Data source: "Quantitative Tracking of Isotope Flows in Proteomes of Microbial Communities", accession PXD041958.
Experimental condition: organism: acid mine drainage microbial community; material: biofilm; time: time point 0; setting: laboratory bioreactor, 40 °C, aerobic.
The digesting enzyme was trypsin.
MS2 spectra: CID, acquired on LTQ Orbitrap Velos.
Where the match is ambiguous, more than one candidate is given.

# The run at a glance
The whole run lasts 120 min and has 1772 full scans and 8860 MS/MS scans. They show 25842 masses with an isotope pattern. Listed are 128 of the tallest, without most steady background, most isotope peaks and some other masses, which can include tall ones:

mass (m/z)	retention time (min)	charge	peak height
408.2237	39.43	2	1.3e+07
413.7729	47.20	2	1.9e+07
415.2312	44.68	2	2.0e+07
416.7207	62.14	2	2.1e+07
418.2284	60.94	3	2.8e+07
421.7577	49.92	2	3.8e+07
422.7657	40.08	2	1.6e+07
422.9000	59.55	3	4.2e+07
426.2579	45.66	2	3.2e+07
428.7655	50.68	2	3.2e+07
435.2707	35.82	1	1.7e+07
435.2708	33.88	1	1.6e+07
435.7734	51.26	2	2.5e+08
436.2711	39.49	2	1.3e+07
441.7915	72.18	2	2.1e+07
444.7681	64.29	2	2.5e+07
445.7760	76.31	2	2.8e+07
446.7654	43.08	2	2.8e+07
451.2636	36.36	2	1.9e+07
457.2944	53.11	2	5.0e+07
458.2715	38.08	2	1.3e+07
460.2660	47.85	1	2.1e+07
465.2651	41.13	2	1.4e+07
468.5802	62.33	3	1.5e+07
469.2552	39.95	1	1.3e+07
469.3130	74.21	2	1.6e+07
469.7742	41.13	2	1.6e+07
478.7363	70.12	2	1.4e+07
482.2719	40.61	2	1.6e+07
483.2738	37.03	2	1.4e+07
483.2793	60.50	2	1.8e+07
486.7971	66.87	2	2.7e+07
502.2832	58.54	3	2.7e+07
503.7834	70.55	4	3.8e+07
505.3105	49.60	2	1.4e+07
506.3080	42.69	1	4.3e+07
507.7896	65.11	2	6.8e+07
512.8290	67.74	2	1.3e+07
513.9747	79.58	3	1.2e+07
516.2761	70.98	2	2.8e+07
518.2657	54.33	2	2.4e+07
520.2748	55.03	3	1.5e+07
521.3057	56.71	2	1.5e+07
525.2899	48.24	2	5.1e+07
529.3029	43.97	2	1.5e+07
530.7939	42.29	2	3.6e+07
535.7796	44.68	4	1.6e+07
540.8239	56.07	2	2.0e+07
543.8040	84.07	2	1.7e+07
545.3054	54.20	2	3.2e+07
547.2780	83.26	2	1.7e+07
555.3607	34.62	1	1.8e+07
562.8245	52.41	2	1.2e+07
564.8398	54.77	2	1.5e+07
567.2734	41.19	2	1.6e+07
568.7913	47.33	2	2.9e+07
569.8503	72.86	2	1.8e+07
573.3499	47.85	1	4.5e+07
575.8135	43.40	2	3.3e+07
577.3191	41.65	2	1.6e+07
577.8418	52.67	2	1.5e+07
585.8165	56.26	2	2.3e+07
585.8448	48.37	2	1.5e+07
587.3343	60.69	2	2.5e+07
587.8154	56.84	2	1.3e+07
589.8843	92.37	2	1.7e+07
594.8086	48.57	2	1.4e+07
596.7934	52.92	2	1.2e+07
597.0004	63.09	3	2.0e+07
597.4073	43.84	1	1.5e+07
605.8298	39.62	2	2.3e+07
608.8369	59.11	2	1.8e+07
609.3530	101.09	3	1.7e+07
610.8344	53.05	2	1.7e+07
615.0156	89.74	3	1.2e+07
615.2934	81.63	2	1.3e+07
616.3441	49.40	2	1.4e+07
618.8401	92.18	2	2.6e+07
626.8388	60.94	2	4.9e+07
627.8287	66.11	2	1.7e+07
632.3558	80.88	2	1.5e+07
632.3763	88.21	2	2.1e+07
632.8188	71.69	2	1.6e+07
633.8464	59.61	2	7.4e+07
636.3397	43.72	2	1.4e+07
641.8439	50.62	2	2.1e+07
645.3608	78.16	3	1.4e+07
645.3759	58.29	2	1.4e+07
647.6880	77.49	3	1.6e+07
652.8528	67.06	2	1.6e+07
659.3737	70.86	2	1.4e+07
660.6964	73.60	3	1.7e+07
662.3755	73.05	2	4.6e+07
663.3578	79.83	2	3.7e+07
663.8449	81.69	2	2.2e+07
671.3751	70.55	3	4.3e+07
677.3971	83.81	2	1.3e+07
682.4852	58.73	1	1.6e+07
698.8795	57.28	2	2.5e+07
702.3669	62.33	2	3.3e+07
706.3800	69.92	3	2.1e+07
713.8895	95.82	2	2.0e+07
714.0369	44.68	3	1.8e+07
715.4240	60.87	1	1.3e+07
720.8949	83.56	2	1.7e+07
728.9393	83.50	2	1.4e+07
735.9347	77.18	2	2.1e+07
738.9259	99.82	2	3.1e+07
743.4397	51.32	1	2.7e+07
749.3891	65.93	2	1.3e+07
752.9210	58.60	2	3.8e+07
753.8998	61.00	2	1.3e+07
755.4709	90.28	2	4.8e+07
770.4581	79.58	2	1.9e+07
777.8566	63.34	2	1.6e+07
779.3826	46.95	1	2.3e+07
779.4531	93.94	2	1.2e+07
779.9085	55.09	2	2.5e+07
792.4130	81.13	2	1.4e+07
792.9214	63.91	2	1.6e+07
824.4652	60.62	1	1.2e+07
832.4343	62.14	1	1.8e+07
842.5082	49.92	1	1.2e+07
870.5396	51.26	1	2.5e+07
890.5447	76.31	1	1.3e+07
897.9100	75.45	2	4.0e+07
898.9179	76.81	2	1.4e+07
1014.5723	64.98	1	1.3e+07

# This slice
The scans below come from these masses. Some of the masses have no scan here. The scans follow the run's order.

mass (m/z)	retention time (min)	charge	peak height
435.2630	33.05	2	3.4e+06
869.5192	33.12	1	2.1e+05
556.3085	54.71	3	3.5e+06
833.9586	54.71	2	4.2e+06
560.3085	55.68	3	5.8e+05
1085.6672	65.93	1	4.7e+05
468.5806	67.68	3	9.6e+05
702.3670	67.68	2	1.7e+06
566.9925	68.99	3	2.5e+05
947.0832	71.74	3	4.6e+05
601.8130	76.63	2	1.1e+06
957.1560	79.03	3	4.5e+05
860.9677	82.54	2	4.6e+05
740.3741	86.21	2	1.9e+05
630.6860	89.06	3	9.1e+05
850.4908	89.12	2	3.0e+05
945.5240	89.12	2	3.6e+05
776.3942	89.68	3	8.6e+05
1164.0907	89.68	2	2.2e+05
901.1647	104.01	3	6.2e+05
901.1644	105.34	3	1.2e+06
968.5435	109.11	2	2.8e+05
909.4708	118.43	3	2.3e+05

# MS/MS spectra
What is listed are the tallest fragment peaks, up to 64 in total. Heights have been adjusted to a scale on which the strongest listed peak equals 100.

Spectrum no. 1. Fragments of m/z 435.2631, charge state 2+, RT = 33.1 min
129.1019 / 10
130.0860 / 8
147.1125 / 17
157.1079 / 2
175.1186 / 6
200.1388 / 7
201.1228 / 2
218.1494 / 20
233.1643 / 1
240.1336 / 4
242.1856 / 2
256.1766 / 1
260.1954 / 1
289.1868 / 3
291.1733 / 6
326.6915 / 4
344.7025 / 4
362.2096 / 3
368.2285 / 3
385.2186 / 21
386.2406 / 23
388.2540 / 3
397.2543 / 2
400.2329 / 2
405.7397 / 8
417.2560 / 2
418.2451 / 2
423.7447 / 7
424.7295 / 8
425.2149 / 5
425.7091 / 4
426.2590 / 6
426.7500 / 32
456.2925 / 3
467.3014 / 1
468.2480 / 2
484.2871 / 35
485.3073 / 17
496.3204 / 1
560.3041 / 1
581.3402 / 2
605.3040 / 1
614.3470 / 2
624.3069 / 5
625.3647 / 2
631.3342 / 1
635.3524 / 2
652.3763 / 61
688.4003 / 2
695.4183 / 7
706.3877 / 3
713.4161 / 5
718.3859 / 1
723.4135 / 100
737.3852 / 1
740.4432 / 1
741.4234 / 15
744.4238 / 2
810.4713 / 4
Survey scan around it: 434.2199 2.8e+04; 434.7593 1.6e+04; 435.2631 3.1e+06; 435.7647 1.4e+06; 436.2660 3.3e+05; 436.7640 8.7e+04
Peak annotations:
m/z 147.1125: y1 +K
m/z 218.1494: y2 +A
m/z 289.1868: y3 +A
m/z 386.2406: y4 +P
m/z 485.3073: y5 +V
m/z 614.3470: y6 +E
m/z 713.4161: y7 +V
m/z 256.1766: b2 +RV
m/z 385.2186: b3 +E
m/z 484.2871: b4 +V
m/z 581.3402: b5 +P
m/z 291.1733: b5++
m/z 652.3763: b6 +A
m/z 326.6915: b6++
m/z 723.4135: b7 +A
m/z 362.2096: b7++
m/z 129.1019: y1-H2O
m/z 130.0860: y1-NH3
m/z 200.1388: y2-H2O
m/z 201.1228: y2-NH3
m/z 368.2285: y4-H2O
m/z 635.3524: b6-NH3
m/z 706.3877: b7-NH3
m/z 456.2925: a4
m/z 695.4183: a7
m/z 426.2590: parent-H2O++
m/z 426.7500: parent-NH3++
m/z 240.1336: internal-PAA
Candidates, best first: {"RVEVPAAK": "confident, 99%"}

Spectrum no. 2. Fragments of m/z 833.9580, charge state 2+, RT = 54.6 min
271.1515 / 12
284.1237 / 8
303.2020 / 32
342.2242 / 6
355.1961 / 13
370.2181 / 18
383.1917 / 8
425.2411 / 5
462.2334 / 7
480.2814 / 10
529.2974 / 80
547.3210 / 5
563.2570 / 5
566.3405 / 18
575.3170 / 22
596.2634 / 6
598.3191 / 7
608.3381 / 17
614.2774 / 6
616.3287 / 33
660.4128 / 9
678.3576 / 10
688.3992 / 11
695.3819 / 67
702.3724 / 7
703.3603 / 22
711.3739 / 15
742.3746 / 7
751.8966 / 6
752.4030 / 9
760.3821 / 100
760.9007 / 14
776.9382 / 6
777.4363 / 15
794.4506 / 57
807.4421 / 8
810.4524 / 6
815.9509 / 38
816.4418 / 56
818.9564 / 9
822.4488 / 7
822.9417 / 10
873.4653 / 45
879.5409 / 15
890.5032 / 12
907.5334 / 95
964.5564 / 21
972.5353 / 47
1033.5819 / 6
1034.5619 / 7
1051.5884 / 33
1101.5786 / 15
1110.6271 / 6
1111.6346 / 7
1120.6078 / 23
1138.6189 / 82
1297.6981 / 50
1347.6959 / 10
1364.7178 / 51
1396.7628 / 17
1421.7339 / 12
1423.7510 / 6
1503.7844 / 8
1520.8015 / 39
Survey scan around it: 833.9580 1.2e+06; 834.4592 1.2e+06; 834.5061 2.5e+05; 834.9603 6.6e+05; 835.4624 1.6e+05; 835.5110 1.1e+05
Peak annotations:
m/z 303.2020: y3 +GVK
m/z 529.2974: y5 +PE
m/z 616.3287: y6 +S
m/z 703.3603: y7 +S
m/z 760.3821: y8 +G
m/z 873.4653: y9 +I
m/z 972.5353: y10 +V
m/z 1101.5786: y11 +E
m/z 1297.6981: y13 +PV
m/z 1396.7628: y14 +V
m/z 776.9382: y15++ +R
m/z 271.1515: b2 +NR
m/z 370.2181: b3 +V
m/z 566.3405: b5 +PV
m/z 695.3819: b6 +E
m/z 794.4506: b7 +V
m/z 907.5334: b8 +I
m/z 964.5564: b9 +G
m/z 1051.5884: b10 +S
m/z 1138.6189: b11 +S
m/z 1364.7178: b13 +PE
m/z 1421.7339: b14 +G
m/z 711.3739: b14++
m/z 1520.8015: b15 +V
m/z 760.9007: b15++
m/z 598.3191: y6-H2O
m/z 742.3746: y8-H2O
m/z 678.3576: b6-NH3
m/z 890.5032: b8-NH3
m/z 1033.5819: b10-H2O
m/z 1034.5619: b10-NH3
m/z 1120.6078: b11-H2O
m/z 1347.6959: b13-NH3
m/z 702.3724: b14-H2O++
m/z 1503.7844: b15-NH3
m/z 751.8966: b15-H2O++
m/z 342.2242: a3
m/z 879.5409: a8
m/z 1110.6271: a11
m/z 284.1237: internal-PEG
m/z 383.1917: internal-PEGV
m/z 425.2411: internal-VPVE
m/z 752.4030: b15-H2O++ iso1
m/z 1111.6346: a11 iso1
Candidates, best first: {"NRVPVEVIGSSPEGVK": "confident, 99%"}

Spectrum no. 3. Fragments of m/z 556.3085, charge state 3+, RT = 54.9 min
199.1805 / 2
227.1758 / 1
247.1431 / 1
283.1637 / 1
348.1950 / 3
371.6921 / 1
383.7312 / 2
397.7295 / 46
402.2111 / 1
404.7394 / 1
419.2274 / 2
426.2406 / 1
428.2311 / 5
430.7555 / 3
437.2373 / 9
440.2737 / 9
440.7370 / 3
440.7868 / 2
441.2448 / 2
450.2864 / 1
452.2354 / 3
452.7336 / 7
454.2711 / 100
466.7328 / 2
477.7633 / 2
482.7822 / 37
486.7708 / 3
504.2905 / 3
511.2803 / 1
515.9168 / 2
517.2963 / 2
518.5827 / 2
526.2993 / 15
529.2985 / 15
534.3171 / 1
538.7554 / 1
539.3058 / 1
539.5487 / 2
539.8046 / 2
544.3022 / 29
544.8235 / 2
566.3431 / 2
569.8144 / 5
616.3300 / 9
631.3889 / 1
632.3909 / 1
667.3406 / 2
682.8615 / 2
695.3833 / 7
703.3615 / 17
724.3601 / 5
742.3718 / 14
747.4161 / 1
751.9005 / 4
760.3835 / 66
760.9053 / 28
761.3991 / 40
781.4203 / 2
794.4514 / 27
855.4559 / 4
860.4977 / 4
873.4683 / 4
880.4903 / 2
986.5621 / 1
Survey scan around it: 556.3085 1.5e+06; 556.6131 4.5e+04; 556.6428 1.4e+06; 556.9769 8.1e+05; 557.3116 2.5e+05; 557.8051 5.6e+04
Same neutral mass as scan 2, in a different charge state and at about the same time. Shared peaks include that scan's b6, b7, b15++, y5, y6, y7, y8 and y9.
Peak annotations:
m/z 529.2985: y5
m/z 616.3300: y6 +S
m/z 703.3615: y7 +S
m/z 760.3835: y8 +G
m/z 873.4683: y9 +I
m/z 437.2373: y9++
m/z 486.7708: y10++ +V
m/z 566.3431: b5
m/z 695.3833: b6 +E
m/z 348.1950: b6++
m/z 794.4514: b7 +V
m/z 397.7295: b7++
m/z 454.2711: b8++ +I
m/z 482.7822: b9++ +G
m/z 526.2993: b10++ +S
m/z 569.8144: b11++ +S
m/z 682.8615: b13++ +PE
m/z 760.9053: b15++ +GV
m/z 742.3718: y8-H2O
m/z 371.6921: y8-H2O++
m/z 855.4559: y9-H2O
m/z 428.2311: y9-H2O++
m/z 477.7633: y10-H2O++
m/z 517.2963: b10-H2O++
m/z 751.9005: b15-H2O++
Candidates, best first: {"NRVPVEVIGSSPEGVK": "confident, 99%"}

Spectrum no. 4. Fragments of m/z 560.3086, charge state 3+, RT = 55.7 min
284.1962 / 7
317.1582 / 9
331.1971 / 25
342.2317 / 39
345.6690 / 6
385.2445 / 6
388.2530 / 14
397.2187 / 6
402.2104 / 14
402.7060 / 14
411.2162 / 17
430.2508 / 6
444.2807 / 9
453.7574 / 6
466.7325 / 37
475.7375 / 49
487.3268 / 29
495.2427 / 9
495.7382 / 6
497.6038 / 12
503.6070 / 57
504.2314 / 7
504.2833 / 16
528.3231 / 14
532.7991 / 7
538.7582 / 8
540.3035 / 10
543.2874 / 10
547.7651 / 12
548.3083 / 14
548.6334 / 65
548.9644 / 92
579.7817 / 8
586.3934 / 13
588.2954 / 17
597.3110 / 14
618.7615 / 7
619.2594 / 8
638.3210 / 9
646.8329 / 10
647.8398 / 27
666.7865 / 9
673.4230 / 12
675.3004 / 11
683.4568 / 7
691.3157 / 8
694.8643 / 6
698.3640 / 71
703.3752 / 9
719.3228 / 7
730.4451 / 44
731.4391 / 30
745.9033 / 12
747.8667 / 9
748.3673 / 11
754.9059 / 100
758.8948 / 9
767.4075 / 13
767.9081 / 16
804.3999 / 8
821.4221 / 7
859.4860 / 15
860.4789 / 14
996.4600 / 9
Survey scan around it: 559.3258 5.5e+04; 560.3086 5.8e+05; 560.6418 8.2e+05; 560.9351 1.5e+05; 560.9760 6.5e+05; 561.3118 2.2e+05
Peak annotations:
m/z 683.4568: y6
m/z 342.2317: y6++
m/z 532.7991: y9++ +EHD
m/z 597.3110: y10++ +E
m/z 647.8398: y11++ +T
m/z 698.3640: y12++ +T
m/z 754.9059: y13++ +L
m/z 503.6070: y13+++
m/z 284.1962: b3 +GIL
m/z 385.2445: b4 +T
m/z 996.4600: b9
m/z 745.9033: y13-H2O++
Candidates, best first: {"GILTTEEHDPVALRK": "confident, 99%"}

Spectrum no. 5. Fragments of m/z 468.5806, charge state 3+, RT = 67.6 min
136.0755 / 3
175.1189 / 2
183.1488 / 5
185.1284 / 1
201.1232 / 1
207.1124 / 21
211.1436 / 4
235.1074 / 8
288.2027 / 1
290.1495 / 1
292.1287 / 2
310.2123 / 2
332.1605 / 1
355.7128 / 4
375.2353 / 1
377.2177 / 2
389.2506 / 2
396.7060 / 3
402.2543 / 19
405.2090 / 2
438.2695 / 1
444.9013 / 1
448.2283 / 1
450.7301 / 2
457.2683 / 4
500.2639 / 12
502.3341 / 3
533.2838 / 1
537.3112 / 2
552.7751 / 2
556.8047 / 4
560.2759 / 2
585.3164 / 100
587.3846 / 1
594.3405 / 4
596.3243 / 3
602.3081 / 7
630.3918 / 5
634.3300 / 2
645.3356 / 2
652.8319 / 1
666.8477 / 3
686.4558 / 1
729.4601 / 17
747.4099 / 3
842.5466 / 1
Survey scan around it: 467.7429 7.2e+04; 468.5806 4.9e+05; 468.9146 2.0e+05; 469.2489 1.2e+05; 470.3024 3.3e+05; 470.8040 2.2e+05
Peak annotations:
m/z 175.1189: y1 +R
m/z 450.7301: y8++
m/z 500.2639: y9++ +V
m/z 556.8047: y10++ +L
m/z 585.3164: y11++ +G
m/z 666.8477: y12++ +Y
m/z 444.9013: y12+++
m/z 235.1074: b2 +AY
m/z 292.1287: b3 +G
m/z 405.2090: b4 +L
m/z 207.1124: a2
m/z 377.2177: a4
m/z 201.1232: internal-IS
m/z 136.0755: imm(Y)
Candidates, best first: {"AYGLVDSVISSHR": "confident, 99%"}

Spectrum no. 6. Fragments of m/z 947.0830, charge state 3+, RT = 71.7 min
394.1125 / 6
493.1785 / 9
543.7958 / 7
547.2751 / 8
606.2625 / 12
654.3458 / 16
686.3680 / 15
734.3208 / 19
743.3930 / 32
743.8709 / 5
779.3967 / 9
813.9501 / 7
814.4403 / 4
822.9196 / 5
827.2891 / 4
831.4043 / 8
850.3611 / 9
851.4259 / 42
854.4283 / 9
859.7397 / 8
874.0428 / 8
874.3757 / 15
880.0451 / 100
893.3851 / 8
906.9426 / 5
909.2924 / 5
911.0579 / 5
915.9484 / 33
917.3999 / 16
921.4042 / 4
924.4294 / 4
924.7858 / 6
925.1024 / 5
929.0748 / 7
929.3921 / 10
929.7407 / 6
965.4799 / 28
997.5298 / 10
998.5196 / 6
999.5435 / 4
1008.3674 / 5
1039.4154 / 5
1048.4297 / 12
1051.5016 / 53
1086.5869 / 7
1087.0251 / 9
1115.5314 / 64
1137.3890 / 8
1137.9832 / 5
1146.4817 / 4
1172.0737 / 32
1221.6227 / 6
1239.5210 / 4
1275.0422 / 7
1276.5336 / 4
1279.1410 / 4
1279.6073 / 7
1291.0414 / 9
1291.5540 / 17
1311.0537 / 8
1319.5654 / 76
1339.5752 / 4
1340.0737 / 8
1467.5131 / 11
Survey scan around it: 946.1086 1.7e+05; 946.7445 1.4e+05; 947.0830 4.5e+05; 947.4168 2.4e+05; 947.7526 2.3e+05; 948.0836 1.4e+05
Peak annotations: no ion series assigned
Candidates, best first: unassigned

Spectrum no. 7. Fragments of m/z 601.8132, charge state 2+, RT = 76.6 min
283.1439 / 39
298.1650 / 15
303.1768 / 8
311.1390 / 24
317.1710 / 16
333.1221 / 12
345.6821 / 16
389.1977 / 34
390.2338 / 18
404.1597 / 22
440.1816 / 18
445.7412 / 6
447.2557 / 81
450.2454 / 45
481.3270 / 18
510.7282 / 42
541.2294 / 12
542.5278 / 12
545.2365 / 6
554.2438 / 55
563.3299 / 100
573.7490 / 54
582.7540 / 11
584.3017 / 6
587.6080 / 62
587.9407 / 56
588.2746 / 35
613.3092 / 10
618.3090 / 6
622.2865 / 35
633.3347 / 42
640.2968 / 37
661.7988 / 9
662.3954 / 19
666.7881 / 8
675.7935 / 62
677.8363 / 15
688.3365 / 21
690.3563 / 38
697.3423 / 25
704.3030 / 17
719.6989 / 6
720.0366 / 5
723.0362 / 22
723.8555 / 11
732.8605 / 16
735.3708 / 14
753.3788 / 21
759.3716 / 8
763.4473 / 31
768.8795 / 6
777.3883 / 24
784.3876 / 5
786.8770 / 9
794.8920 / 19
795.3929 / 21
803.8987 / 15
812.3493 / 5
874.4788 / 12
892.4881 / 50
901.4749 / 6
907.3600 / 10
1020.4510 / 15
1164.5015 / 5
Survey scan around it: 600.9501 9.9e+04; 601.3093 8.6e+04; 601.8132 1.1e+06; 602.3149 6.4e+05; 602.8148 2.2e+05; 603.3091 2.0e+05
Peak annotations:
m/z 303.1768: y2 +QR
m/z 450.2454: y3 +F
m/z 563.3299: y4 +I
m/z 662.3954: y5 +V
m/z 763.4473: y6 +T
m/z 892.4881: y7 +E
m/z 311.1390: b2 +YF
m/z 440.1816: b3 +E
m/z 541.2294: b4 +T
m/z 640.2968: b5 +V
m/z 753.3788: b6 +I
m/z 874.4788: y7-H2O
m/z 622.2865: b5-H2O
m/z 735.3708: b6-H2O
m/z 283.1439: a2
Candidates, best first: {"YFETVIFQR": "confident, 98%"}

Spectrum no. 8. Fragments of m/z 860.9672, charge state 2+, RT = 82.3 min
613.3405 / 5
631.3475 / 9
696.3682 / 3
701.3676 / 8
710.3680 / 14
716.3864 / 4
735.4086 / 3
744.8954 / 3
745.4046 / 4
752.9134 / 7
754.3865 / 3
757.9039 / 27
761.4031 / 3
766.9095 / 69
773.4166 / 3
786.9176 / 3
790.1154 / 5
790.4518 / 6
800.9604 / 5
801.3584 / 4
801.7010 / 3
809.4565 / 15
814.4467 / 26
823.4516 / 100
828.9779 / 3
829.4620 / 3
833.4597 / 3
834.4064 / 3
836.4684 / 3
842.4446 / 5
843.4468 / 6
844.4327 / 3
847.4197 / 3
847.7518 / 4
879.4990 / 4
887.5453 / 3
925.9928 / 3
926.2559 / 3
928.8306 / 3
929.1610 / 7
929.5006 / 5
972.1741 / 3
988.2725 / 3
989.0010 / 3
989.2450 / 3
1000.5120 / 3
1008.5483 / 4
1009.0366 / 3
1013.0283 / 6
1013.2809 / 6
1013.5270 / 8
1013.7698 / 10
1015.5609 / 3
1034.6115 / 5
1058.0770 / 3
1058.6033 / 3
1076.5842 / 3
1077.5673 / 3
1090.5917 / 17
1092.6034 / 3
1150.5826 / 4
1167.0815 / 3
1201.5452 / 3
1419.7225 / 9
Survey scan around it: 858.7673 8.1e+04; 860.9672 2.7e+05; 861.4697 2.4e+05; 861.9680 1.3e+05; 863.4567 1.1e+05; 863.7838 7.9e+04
Peak annotations:
m/z 879.4990: y8
m/z 1090.5917: y10 +PN
m/z 631.3475: b6
m/z 842.4446: b8 +PN
m/z 1419.7225: b13
m/z 710.3680: b13++
m/z 766.9095: b14++ +L
m/z 823.4516: b15++ +I
m/z 744.8954: y14-H2O++
m/z 613.3405: b6-H2O
m/z 701.3676: b13-H2O++
m/z 757.9039: b14-H2O++
m/z 814.4467: b15-H2O++
Candidates, best first: {"LTM[Oxidation]VGLPNPEHTILIG": "possible, 45%", "other": "possible, 55%"}

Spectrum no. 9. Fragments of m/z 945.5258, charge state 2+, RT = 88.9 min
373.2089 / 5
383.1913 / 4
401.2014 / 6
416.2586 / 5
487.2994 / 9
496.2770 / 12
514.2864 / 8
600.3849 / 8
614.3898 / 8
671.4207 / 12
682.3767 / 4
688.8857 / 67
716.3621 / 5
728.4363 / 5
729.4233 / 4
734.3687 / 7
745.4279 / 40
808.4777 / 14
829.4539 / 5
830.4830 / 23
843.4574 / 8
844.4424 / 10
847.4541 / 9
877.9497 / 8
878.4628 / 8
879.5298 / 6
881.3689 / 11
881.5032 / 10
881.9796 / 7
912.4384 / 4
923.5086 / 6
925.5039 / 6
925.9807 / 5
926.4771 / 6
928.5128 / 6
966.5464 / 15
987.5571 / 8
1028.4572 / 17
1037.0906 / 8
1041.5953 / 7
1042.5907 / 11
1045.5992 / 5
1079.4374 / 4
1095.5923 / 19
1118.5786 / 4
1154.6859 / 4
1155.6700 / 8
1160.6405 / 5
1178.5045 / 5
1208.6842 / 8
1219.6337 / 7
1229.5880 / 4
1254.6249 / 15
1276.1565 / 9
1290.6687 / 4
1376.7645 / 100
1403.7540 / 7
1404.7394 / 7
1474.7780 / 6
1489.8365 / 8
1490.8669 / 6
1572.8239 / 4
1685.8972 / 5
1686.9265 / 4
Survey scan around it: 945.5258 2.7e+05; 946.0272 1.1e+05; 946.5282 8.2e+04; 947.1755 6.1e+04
Peak annotations:
m/z 416.2586: y4
m/z 487.2994: y5 +A
m/z 600.3849: y6 +I
m/z 671.4207: y7 +A
m/z 808.4777: y8 +H
m/z 966.5464: y10 +SA
m/z 1095.5923: y11 +E
m/z 1208.6842: y12 +L
m/z 1376.7645: y14 +PA
m/z 688.8857: y14++
m/z 1489.8365: y15 +L
m/z 745.4279: y15++
m/z 830.4830: y17++ +GI
m/z 401.2014: b4
m/z 514.2864: b5 +L
m/z 682.3767: b7 +PA
m/z 1219.6337: b12
m/z 1290.6687: b13 +A
m/z 1403.7540: b14 +I
m/z 1474.7780: b15 +A
m/z 383.1913: b4-H2O
m/z 496.2770: b5-H2O
m/z 373.2089: a4
Candidates, best first: {"TEGILPALESAHAIAGAIR": "confident, 99%"}

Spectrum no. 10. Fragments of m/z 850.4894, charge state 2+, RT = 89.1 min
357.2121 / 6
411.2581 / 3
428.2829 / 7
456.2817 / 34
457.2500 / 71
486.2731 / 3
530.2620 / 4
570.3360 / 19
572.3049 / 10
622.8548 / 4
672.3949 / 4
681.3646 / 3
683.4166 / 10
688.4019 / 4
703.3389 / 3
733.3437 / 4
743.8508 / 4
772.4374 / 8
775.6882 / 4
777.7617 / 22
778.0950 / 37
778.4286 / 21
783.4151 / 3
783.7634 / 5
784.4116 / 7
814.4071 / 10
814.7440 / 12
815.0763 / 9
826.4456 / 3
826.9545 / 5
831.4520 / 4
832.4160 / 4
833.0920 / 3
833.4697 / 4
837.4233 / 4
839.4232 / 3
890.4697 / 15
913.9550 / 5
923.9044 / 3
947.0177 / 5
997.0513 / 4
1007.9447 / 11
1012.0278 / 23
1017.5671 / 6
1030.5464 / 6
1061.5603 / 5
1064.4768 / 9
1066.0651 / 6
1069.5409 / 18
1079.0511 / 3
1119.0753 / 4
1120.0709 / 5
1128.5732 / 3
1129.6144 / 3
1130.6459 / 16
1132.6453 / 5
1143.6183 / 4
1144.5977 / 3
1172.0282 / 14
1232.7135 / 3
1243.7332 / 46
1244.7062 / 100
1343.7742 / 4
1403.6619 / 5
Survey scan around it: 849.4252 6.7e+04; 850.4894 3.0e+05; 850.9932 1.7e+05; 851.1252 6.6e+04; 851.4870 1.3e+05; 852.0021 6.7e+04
Peak annotations:
m/z 457.2500: y5
m/z 570.3360: y6 +I
m/z 683.4166: y7 +L
m/z 1244.7062: y12
m/z 622.8548: y12++
m/z 1343.7742: y13 +V
m/z 672.3949: y13++
m/z 357.2121: b4
m/z 456.2817: b5 +V
m/z 1017.5671: b10
m/z 1130.6459: b11 +L
m/z 1243.7332: b12 +I
m/z 1129.6144: y11-H2O
Candidates, best first: {"SGVLVPYSTILIPGAGR": "likely, 75%", "other": "unlikely, 25%"}

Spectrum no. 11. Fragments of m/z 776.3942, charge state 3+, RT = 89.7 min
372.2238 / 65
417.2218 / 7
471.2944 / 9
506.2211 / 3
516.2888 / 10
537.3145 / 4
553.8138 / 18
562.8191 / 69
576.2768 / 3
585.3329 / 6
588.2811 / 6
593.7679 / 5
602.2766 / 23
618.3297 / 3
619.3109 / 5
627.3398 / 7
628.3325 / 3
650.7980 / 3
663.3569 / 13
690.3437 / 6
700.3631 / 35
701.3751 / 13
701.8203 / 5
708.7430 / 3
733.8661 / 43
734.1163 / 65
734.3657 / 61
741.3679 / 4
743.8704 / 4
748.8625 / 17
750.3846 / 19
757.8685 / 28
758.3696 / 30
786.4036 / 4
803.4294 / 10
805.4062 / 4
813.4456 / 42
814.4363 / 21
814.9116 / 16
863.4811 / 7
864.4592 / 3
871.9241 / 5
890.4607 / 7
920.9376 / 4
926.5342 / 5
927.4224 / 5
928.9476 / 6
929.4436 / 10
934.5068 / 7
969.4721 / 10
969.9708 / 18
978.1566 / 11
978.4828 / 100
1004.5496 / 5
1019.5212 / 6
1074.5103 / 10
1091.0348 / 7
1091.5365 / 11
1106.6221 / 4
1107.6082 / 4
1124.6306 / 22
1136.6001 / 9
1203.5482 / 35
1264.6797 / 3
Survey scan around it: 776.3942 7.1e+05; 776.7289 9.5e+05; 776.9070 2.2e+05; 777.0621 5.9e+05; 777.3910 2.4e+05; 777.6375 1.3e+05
Peak annotations:
m/z 372.2238: y3 +PQK
m/z 471.2944: y4 +V
m/z 585.3329: y5 +N
m/z 700.3631: y6 +D
m/z 813.4456: y7 +I
m/z 926.5342: y8 +L
m/z 1124.6306: y10 +PT
m/z 562.8191: y10++
m/z 627.3398: y11++ +E
m/z 576.2768: b5
m/z 1074.5103: b9
m/z 1203.5482: b10 +E
m/z 602.2766: b10++
m/z 650.7980: b11++ +P
m/z 757.8685: b13++ +TL
m/z 871.9241: b15++ +ID
m/z 928.9476: b16++ +N
m/z 978.4828: b17++ +V
m/z 1091.0348: b19++ +PQ
m/z 1106.6221: y10-H2O
m/z 1107.6082: y10-NH3
m/z 553.8138: y10-H2O++
m/z 618.3297: y11-H2O++
m/z 593.7679: b10-NH3++
m/z 748.8625: b13-H2O++
m/z 805.4062: b14-H2O++
m/z 969.4721: b17-H2O++
m/z 969.9708: b17-NH3++
m/z 758.3696: b13++ iso1
m/z 929.4436: b16++ iso1
m/z 1091.5365: b19++ iso1
Candidates, best first: {"GEFNKGFFFEPTLIDNVPQK": "confident, 99%"}

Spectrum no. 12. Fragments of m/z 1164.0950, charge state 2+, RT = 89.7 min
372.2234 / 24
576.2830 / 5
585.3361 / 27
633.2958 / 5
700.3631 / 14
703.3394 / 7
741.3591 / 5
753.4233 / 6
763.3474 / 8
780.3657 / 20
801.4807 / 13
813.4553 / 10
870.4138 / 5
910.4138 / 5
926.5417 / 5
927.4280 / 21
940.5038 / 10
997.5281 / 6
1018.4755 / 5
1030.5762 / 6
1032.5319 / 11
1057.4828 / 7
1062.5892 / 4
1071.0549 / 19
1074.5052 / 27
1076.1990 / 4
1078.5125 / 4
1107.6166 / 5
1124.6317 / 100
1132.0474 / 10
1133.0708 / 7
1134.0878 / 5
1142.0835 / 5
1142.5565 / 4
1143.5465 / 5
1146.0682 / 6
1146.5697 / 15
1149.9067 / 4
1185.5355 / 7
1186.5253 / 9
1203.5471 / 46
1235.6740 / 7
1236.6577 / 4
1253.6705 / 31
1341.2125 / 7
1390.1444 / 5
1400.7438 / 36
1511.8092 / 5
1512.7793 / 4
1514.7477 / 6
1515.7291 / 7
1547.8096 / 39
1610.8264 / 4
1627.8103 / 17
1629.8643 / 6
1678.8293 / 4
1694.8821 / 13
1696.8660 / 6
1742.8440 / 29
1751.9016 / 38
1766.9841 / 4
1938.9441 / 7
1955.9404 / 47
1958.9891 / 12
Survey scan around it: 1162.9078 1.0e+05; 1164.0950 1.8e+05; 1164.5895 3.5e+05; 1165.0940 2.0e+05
Same neutral mass as scan 11, in a different charge state and at about the same time. Recurring here: scan 11's b9, b10, y3, y5, y6, y7, y8 and y10.
Peak annotations:
m/z 372.2234: y3 +PQK
m/z 585.3361: y5 +NV
m/z 700.3631: y6 +D
m/z 813.4553: y7 +I
m/z 926.5417: y8 +L
m/z 1124.6317: y10 +PT
m/z 1253.6705: y11 +E
m/z 1400.7438: y12 +F
m/z 1547.8096: y13 +F
m/z 1694.8821: y14 +F
m/z 1751.9016: y15 +G
m/z 940.5038: y16++ +K
m/z 997.5281: y17++ +N
m/z 1071.0549: y18++ +F
m/z 576.2830: b5
m/z 633.2958: b6 +G
m/z 780.3657: b7 +F
m/z 927.4280: b8 +F
m/z 1074.5052: b9 +F
m/z 1203.5471: b10 +E
m/z 1514.7477: b13 +PTL
m/z 1627.8103: b14 +I
m/z 1742.8440: b15 +D
m/z 1955.9404: b17 +NV
m/z 1107.6166: y10-NH3
m/z 1235.6740: y11-H2O
m/z 1236.6577: y11-NH3
m/z 763.3474: b7-NH3
m/z 910.4138: b8-NH3
m/z 1057.4828: b9-NH3
m/z 1185.5355: b10-H2O
m/z 1186.5253: b10-NH3
m/z 1938.9441: b17-NH3
Candidates, best first: {"GEFNKGFFFEPTLIDNVPQK": "probable, 90%"}

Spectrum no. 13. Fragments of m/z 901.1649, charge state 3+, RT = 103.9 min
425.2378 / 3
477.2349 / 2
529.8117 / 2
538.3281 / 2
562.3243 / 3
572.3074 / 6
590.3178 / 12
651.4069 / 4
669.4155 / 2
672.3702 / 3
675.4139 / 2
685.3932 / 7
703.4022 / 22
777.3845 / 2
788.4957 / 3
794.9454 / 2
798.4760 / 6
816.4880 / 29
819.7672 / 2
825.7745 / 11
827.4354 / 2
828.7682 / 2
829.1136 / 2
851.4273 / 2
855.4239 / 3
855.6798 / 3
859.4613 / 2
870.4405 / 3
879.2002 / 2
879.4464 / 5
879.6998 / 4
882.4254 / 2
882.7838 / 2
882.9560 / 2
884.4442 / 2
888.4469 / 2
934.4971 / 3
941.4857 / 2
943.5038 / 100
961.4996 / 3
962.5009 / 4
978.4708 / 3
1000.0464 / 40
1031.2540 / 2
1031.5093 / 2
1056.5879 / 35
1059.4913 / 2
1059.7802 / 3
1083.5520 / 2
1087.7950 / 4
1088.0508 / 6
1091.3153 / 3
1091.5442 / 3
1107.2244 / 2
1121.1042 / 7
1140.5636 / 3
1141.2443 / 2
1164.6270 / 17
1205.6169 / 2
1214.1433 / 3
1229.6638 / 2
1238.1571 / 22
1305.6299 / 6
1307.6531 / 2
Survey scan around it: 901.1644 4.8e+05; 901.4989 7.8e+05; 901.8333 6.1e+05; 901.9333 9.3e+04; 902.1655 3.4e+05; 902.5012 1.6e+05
Peak annotations:
m/z 794.9454: y13++
m/z 859.4613: y14++ +Q[Deamidated]
m/z 943.5038: y16++ +PA
m/z 1000.0464: y17++ +L
m/z 1056.5879: y18++ +I
m/z 1121.1042: y19++ +E
m/z 1164.6270: y20++ +S
m/z 1238.1571: y21++ +F
m/z 825.7745: y21+++
m/z 590.3178: b5
m/z 703.4022: b6 +I
m/z 816.4880: b7 +L
m/z 1214.1433: b21++
m/z 934.4971: y16-H2O++
m/z 572.3074: b5-H2O
m/z 685.3932: b6-H2O
m/z 798.4760: b7-H2O
m/z 562.3243: a5
m/z 788.4957: a7
m/z 477.2349: internal-LFSE
Candidates, best first: {"ILFSEILPAQ[Deamidated]IPFSEINRELN[Deamidated]KK": "possible, 45%", "ILFSEILPAQ[Deamidated]IPFSEIN[Deamidated]RELNKK": "unlikely, 35%", "other": "unlikely, 20%"}

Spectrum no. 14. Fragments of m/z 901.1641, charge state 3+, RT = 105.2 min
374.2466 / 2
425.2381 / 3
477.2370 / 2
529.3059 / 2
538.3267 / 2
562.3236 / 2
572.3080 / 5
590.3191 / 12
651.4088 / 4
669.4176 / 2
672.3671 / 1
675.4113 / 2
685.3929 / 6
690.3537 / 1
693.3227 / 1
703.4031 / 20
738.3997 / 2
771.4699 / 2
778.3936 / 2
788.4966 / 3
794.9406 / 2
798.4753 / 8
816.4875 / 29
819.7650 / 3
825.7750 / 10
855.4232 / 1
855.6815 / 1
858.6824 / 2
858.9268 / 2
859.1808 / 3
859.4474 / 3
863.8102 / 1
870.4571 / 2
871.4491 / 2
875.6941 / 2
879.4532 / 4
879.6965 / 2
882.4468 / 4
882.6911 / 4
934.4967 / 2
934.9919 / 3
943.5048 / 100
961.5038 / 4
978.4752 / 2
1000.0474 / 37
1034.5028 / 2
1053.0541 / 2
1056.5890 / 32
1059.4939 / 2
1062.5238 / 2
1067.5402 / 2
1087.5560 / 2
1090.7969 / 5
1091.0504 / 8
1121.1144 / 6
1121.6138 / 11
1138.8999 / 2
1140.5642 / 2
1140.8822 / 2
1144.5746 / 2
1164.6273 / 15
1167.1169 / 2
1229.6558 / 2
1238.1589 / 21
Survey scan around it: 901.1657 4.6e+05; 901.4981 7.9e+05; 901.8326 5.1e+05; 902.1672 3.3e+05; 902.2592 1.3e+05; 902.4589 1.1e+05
Peak annotations:
m/z 738.3997: y12++
m/z 794.9406: y13++ +I
m/z 943.5048: y16++ +PAQ[Deamidated]
m/z 1000.0474: y17++ +L
m/z 1056.5890: y18++ +I
m/z 1121.1144: y19++ +E
m/z 1164.6273: y20++ +S
m/z 1238.1589: y21++ +F
m/z 825.7750: y21+++
m/z 374.2466: b3 +ILF
m/z 590.3191: b5 +SE
m/z 703.4031: b6 +I
m/z 816.4875: b7 +L
m/z 934.4967: y16-H2O++
m/z 934.9919: y16-NH3++
m/z 1229.6558: y21-NH3++
m/z 572.3080: b5-H2O
m/z 685.3929: b6-H2O
m/z 798.4753: b7-H2O
m/z 562.3236: a5
m/z 675.4113: a6
m/z 788.4966: a7
m/z 477.2370: internal-LFSE
m/z 1121.6138: y19++ iso1
Candidates, best first: {"ILFSEILPAQ[Deamidated]IPFSEIN[Deamidated]RELNKK": "possible, 45%", "ILFSEILPAQ[Deamidated]IPFSEINRELN[Deamidated]KK": "possible, 45%"}

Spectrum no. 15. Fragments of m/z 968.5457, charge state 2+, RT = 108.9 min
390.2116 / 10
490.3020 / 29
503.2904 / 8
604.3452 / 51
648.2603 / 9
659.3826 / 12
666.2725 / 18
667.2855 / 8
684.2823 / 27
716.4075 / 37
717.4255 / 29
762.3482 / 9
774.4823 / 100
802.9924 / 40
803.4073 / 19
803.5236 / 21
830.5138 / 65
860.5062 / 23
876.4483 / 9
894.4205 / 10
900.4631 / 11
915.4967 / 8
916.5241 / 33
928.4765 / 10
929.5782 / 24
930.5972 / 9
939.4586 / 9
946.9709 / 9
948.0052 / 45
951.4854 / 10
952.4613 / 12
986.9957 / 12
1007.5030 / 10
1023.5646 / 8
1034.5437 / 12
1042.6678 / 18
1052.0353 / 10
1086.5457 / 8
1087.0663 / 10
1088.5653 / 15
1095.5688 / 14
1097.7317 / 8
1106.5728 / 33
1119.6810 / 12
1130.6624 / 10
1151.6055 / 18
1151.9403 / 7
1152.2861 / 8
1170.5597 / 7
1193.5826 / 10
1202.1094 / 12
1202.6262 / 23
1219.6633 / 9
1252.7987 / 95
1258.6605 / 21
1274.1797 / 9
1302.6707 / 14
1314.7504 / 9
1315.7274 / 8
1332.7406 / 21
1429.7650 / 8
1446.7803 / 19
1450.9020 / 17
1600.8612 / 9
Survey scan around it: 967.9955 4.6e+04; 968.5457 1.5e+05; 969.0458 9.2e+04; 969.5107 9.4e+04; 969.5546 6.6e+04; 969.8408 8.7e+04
Peak annotations:
m/z 490.3020: y4
m/z 604.3452: y5 +N
m/z 717.4255: y6 +I
m/z 830.5138: y7 +L
m/z 929.5782: y8 +V
m/z 1042.6678: y9 +L
m/z 1252.7987: y11 +PL
m/z 1450.9020: y13 +PT
m/z 774.4823: y14++ +P
m/z 802.9924: y15++ +G
m/z 860.5062: y16++ +D
m/z 684.2823: b7
m/z 894.4205: b9 +PL
m/z 1007.5030: b10 +L
m/z 1106.5728: b11 +V
m/z 1219.6633: b12 +L
m/z 1332.7406: b13 +I
m/z 1446.7803: b14 +N
m/z 666.2725: b7-H2O
m/z 1088.5653: b11-H2O
m/z 1429.7650: b14-NH3
Candidates, best first: {"SEDGPPTPLLVLINPVFK": "confident, 99%"}

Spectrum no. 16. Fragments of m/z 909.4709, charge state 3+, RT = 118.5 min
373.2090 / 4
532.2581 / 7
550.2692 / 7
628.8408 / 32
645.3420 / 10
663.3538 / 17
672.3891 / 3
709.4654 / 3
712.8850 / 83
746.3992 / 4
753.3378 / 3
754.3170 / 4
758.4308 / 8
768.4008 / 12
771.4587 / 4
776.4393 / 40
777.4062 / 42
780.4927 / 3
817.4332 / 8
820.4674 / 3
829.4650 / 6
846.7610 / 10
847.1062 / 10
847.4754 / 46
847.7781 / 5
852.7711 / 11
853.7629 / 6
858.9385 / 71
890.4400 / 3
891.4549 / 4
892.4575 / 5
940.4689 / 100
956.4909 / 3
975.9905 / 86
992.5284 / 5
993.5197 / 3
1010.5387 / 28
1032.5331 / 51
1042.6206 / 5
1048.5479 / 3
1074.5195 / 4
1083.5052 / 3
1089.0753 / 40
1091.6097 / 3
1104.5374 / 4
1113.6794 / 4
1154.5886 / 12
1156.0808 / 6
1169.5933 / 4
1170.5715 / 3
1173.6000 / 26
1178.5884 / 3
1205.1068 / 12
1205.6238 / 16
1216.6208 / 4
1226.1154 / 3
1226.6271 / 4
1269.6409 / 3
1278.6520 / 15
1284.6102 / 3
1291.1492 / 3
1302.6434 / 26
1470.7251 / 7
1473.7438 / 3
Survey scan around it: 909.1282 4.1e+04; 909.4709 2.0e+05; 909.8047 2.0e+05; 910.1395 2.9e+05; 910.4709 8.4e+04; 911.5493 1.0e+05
Peak annotations:
m/z 746.3992: y6
m/z 817.4332: y7 +A
m/z 628.8408: y11++
m/z 712.8850: y13++ +PA
m/z 777.4062: y14++ +E
m/z 858.9385: y15++ +Y
m/z 940.4689: y16++ +Y
m/z 975.9905: y17++ +A
m/z 1032.5331: y18++ +L
m/z 1089.0753: y19++ +L
m/z 1154.5886: y20++ +M
m/z 1205.1068: y21++ +T
m/z 1278.6520: y22++ +F
m/z 852.7711: y22+++
m/z 550.2692: b5
m/z 663.3538: b6 +L
m/z 776.4393: b7 +L
m/z 847.4754: b8 +A
m/z 1010.5387: b9 +Y
m/z 1173.6000: b10 +Y
m/z 1302.6434: b11 +E
m/z 1470.7251: b13 +PA
m/z 1169.5933: b21++
m/z 768.4008: y14-H2O++
m/z 1269.6409: y22-H2O++
m/z 532.2581: b5-H2O
m/z 645.3420: b6-H2O
m/z 758.4308: b7-H2O
m/z 829.4650: b8-H2O
m/z 992.5284: b9-H2O
m/z 1104.5374: b20-NH3++
Candidates, best first: {"GIFTMLLAYYEPAPKN[Deamidated]VADEIIEK": "probable, 95%"}

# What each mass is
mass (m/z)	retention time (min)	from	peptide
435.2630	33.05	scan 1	RVEVPAAK
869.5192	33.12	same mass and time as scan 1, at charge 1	RVEVPAAK
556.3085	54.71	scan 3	NRVPVEVIGSSPEGVK
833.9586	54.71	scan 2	NRVPVEVIGSSPEGVK
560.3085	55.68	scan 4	GILTTEEHDPVALRK
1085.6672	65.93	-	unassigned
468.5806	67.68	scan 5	AYGLVDSVISSHR
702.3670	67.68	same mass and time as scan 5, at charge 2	AYGLVDSVISSHR
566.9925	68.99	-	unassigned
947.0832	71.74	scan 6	unassigned
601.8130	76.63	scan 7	YFETVIFQR
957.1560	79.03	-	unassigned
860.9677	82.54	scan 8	LTM[Oxidation]VGLPNPEHTILIG (only a guess)
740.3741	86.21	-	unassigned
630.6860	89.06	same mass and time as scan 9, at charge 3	TEGILPALESAHAIAGAIR
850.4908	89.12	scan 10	SGVLVPYSTILIPGAGR (uncertain)
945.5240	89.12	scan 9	TEGILPALESAHAIAGAIR
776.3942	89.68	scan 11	GEFNKGFFFEPTLIDNVPQK
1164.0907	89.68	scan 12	GEFNKGFFFEPTLIDNVPQK
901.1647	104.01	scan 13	ILFSEILPAQ[Deamidated]IPFSEINRELN[Deamidated]KK (site uncertain)
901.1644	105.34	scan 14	ILFSEILPAQ[Deamidated]IPFSEIN[Deamidated]RELNKK (site uncertain)
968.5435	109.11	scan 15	SEDGPPTPLLVLINPVFK
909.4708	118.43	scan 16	GIFTMLLAYYEPAPKN[Deamidated]VADEIIEK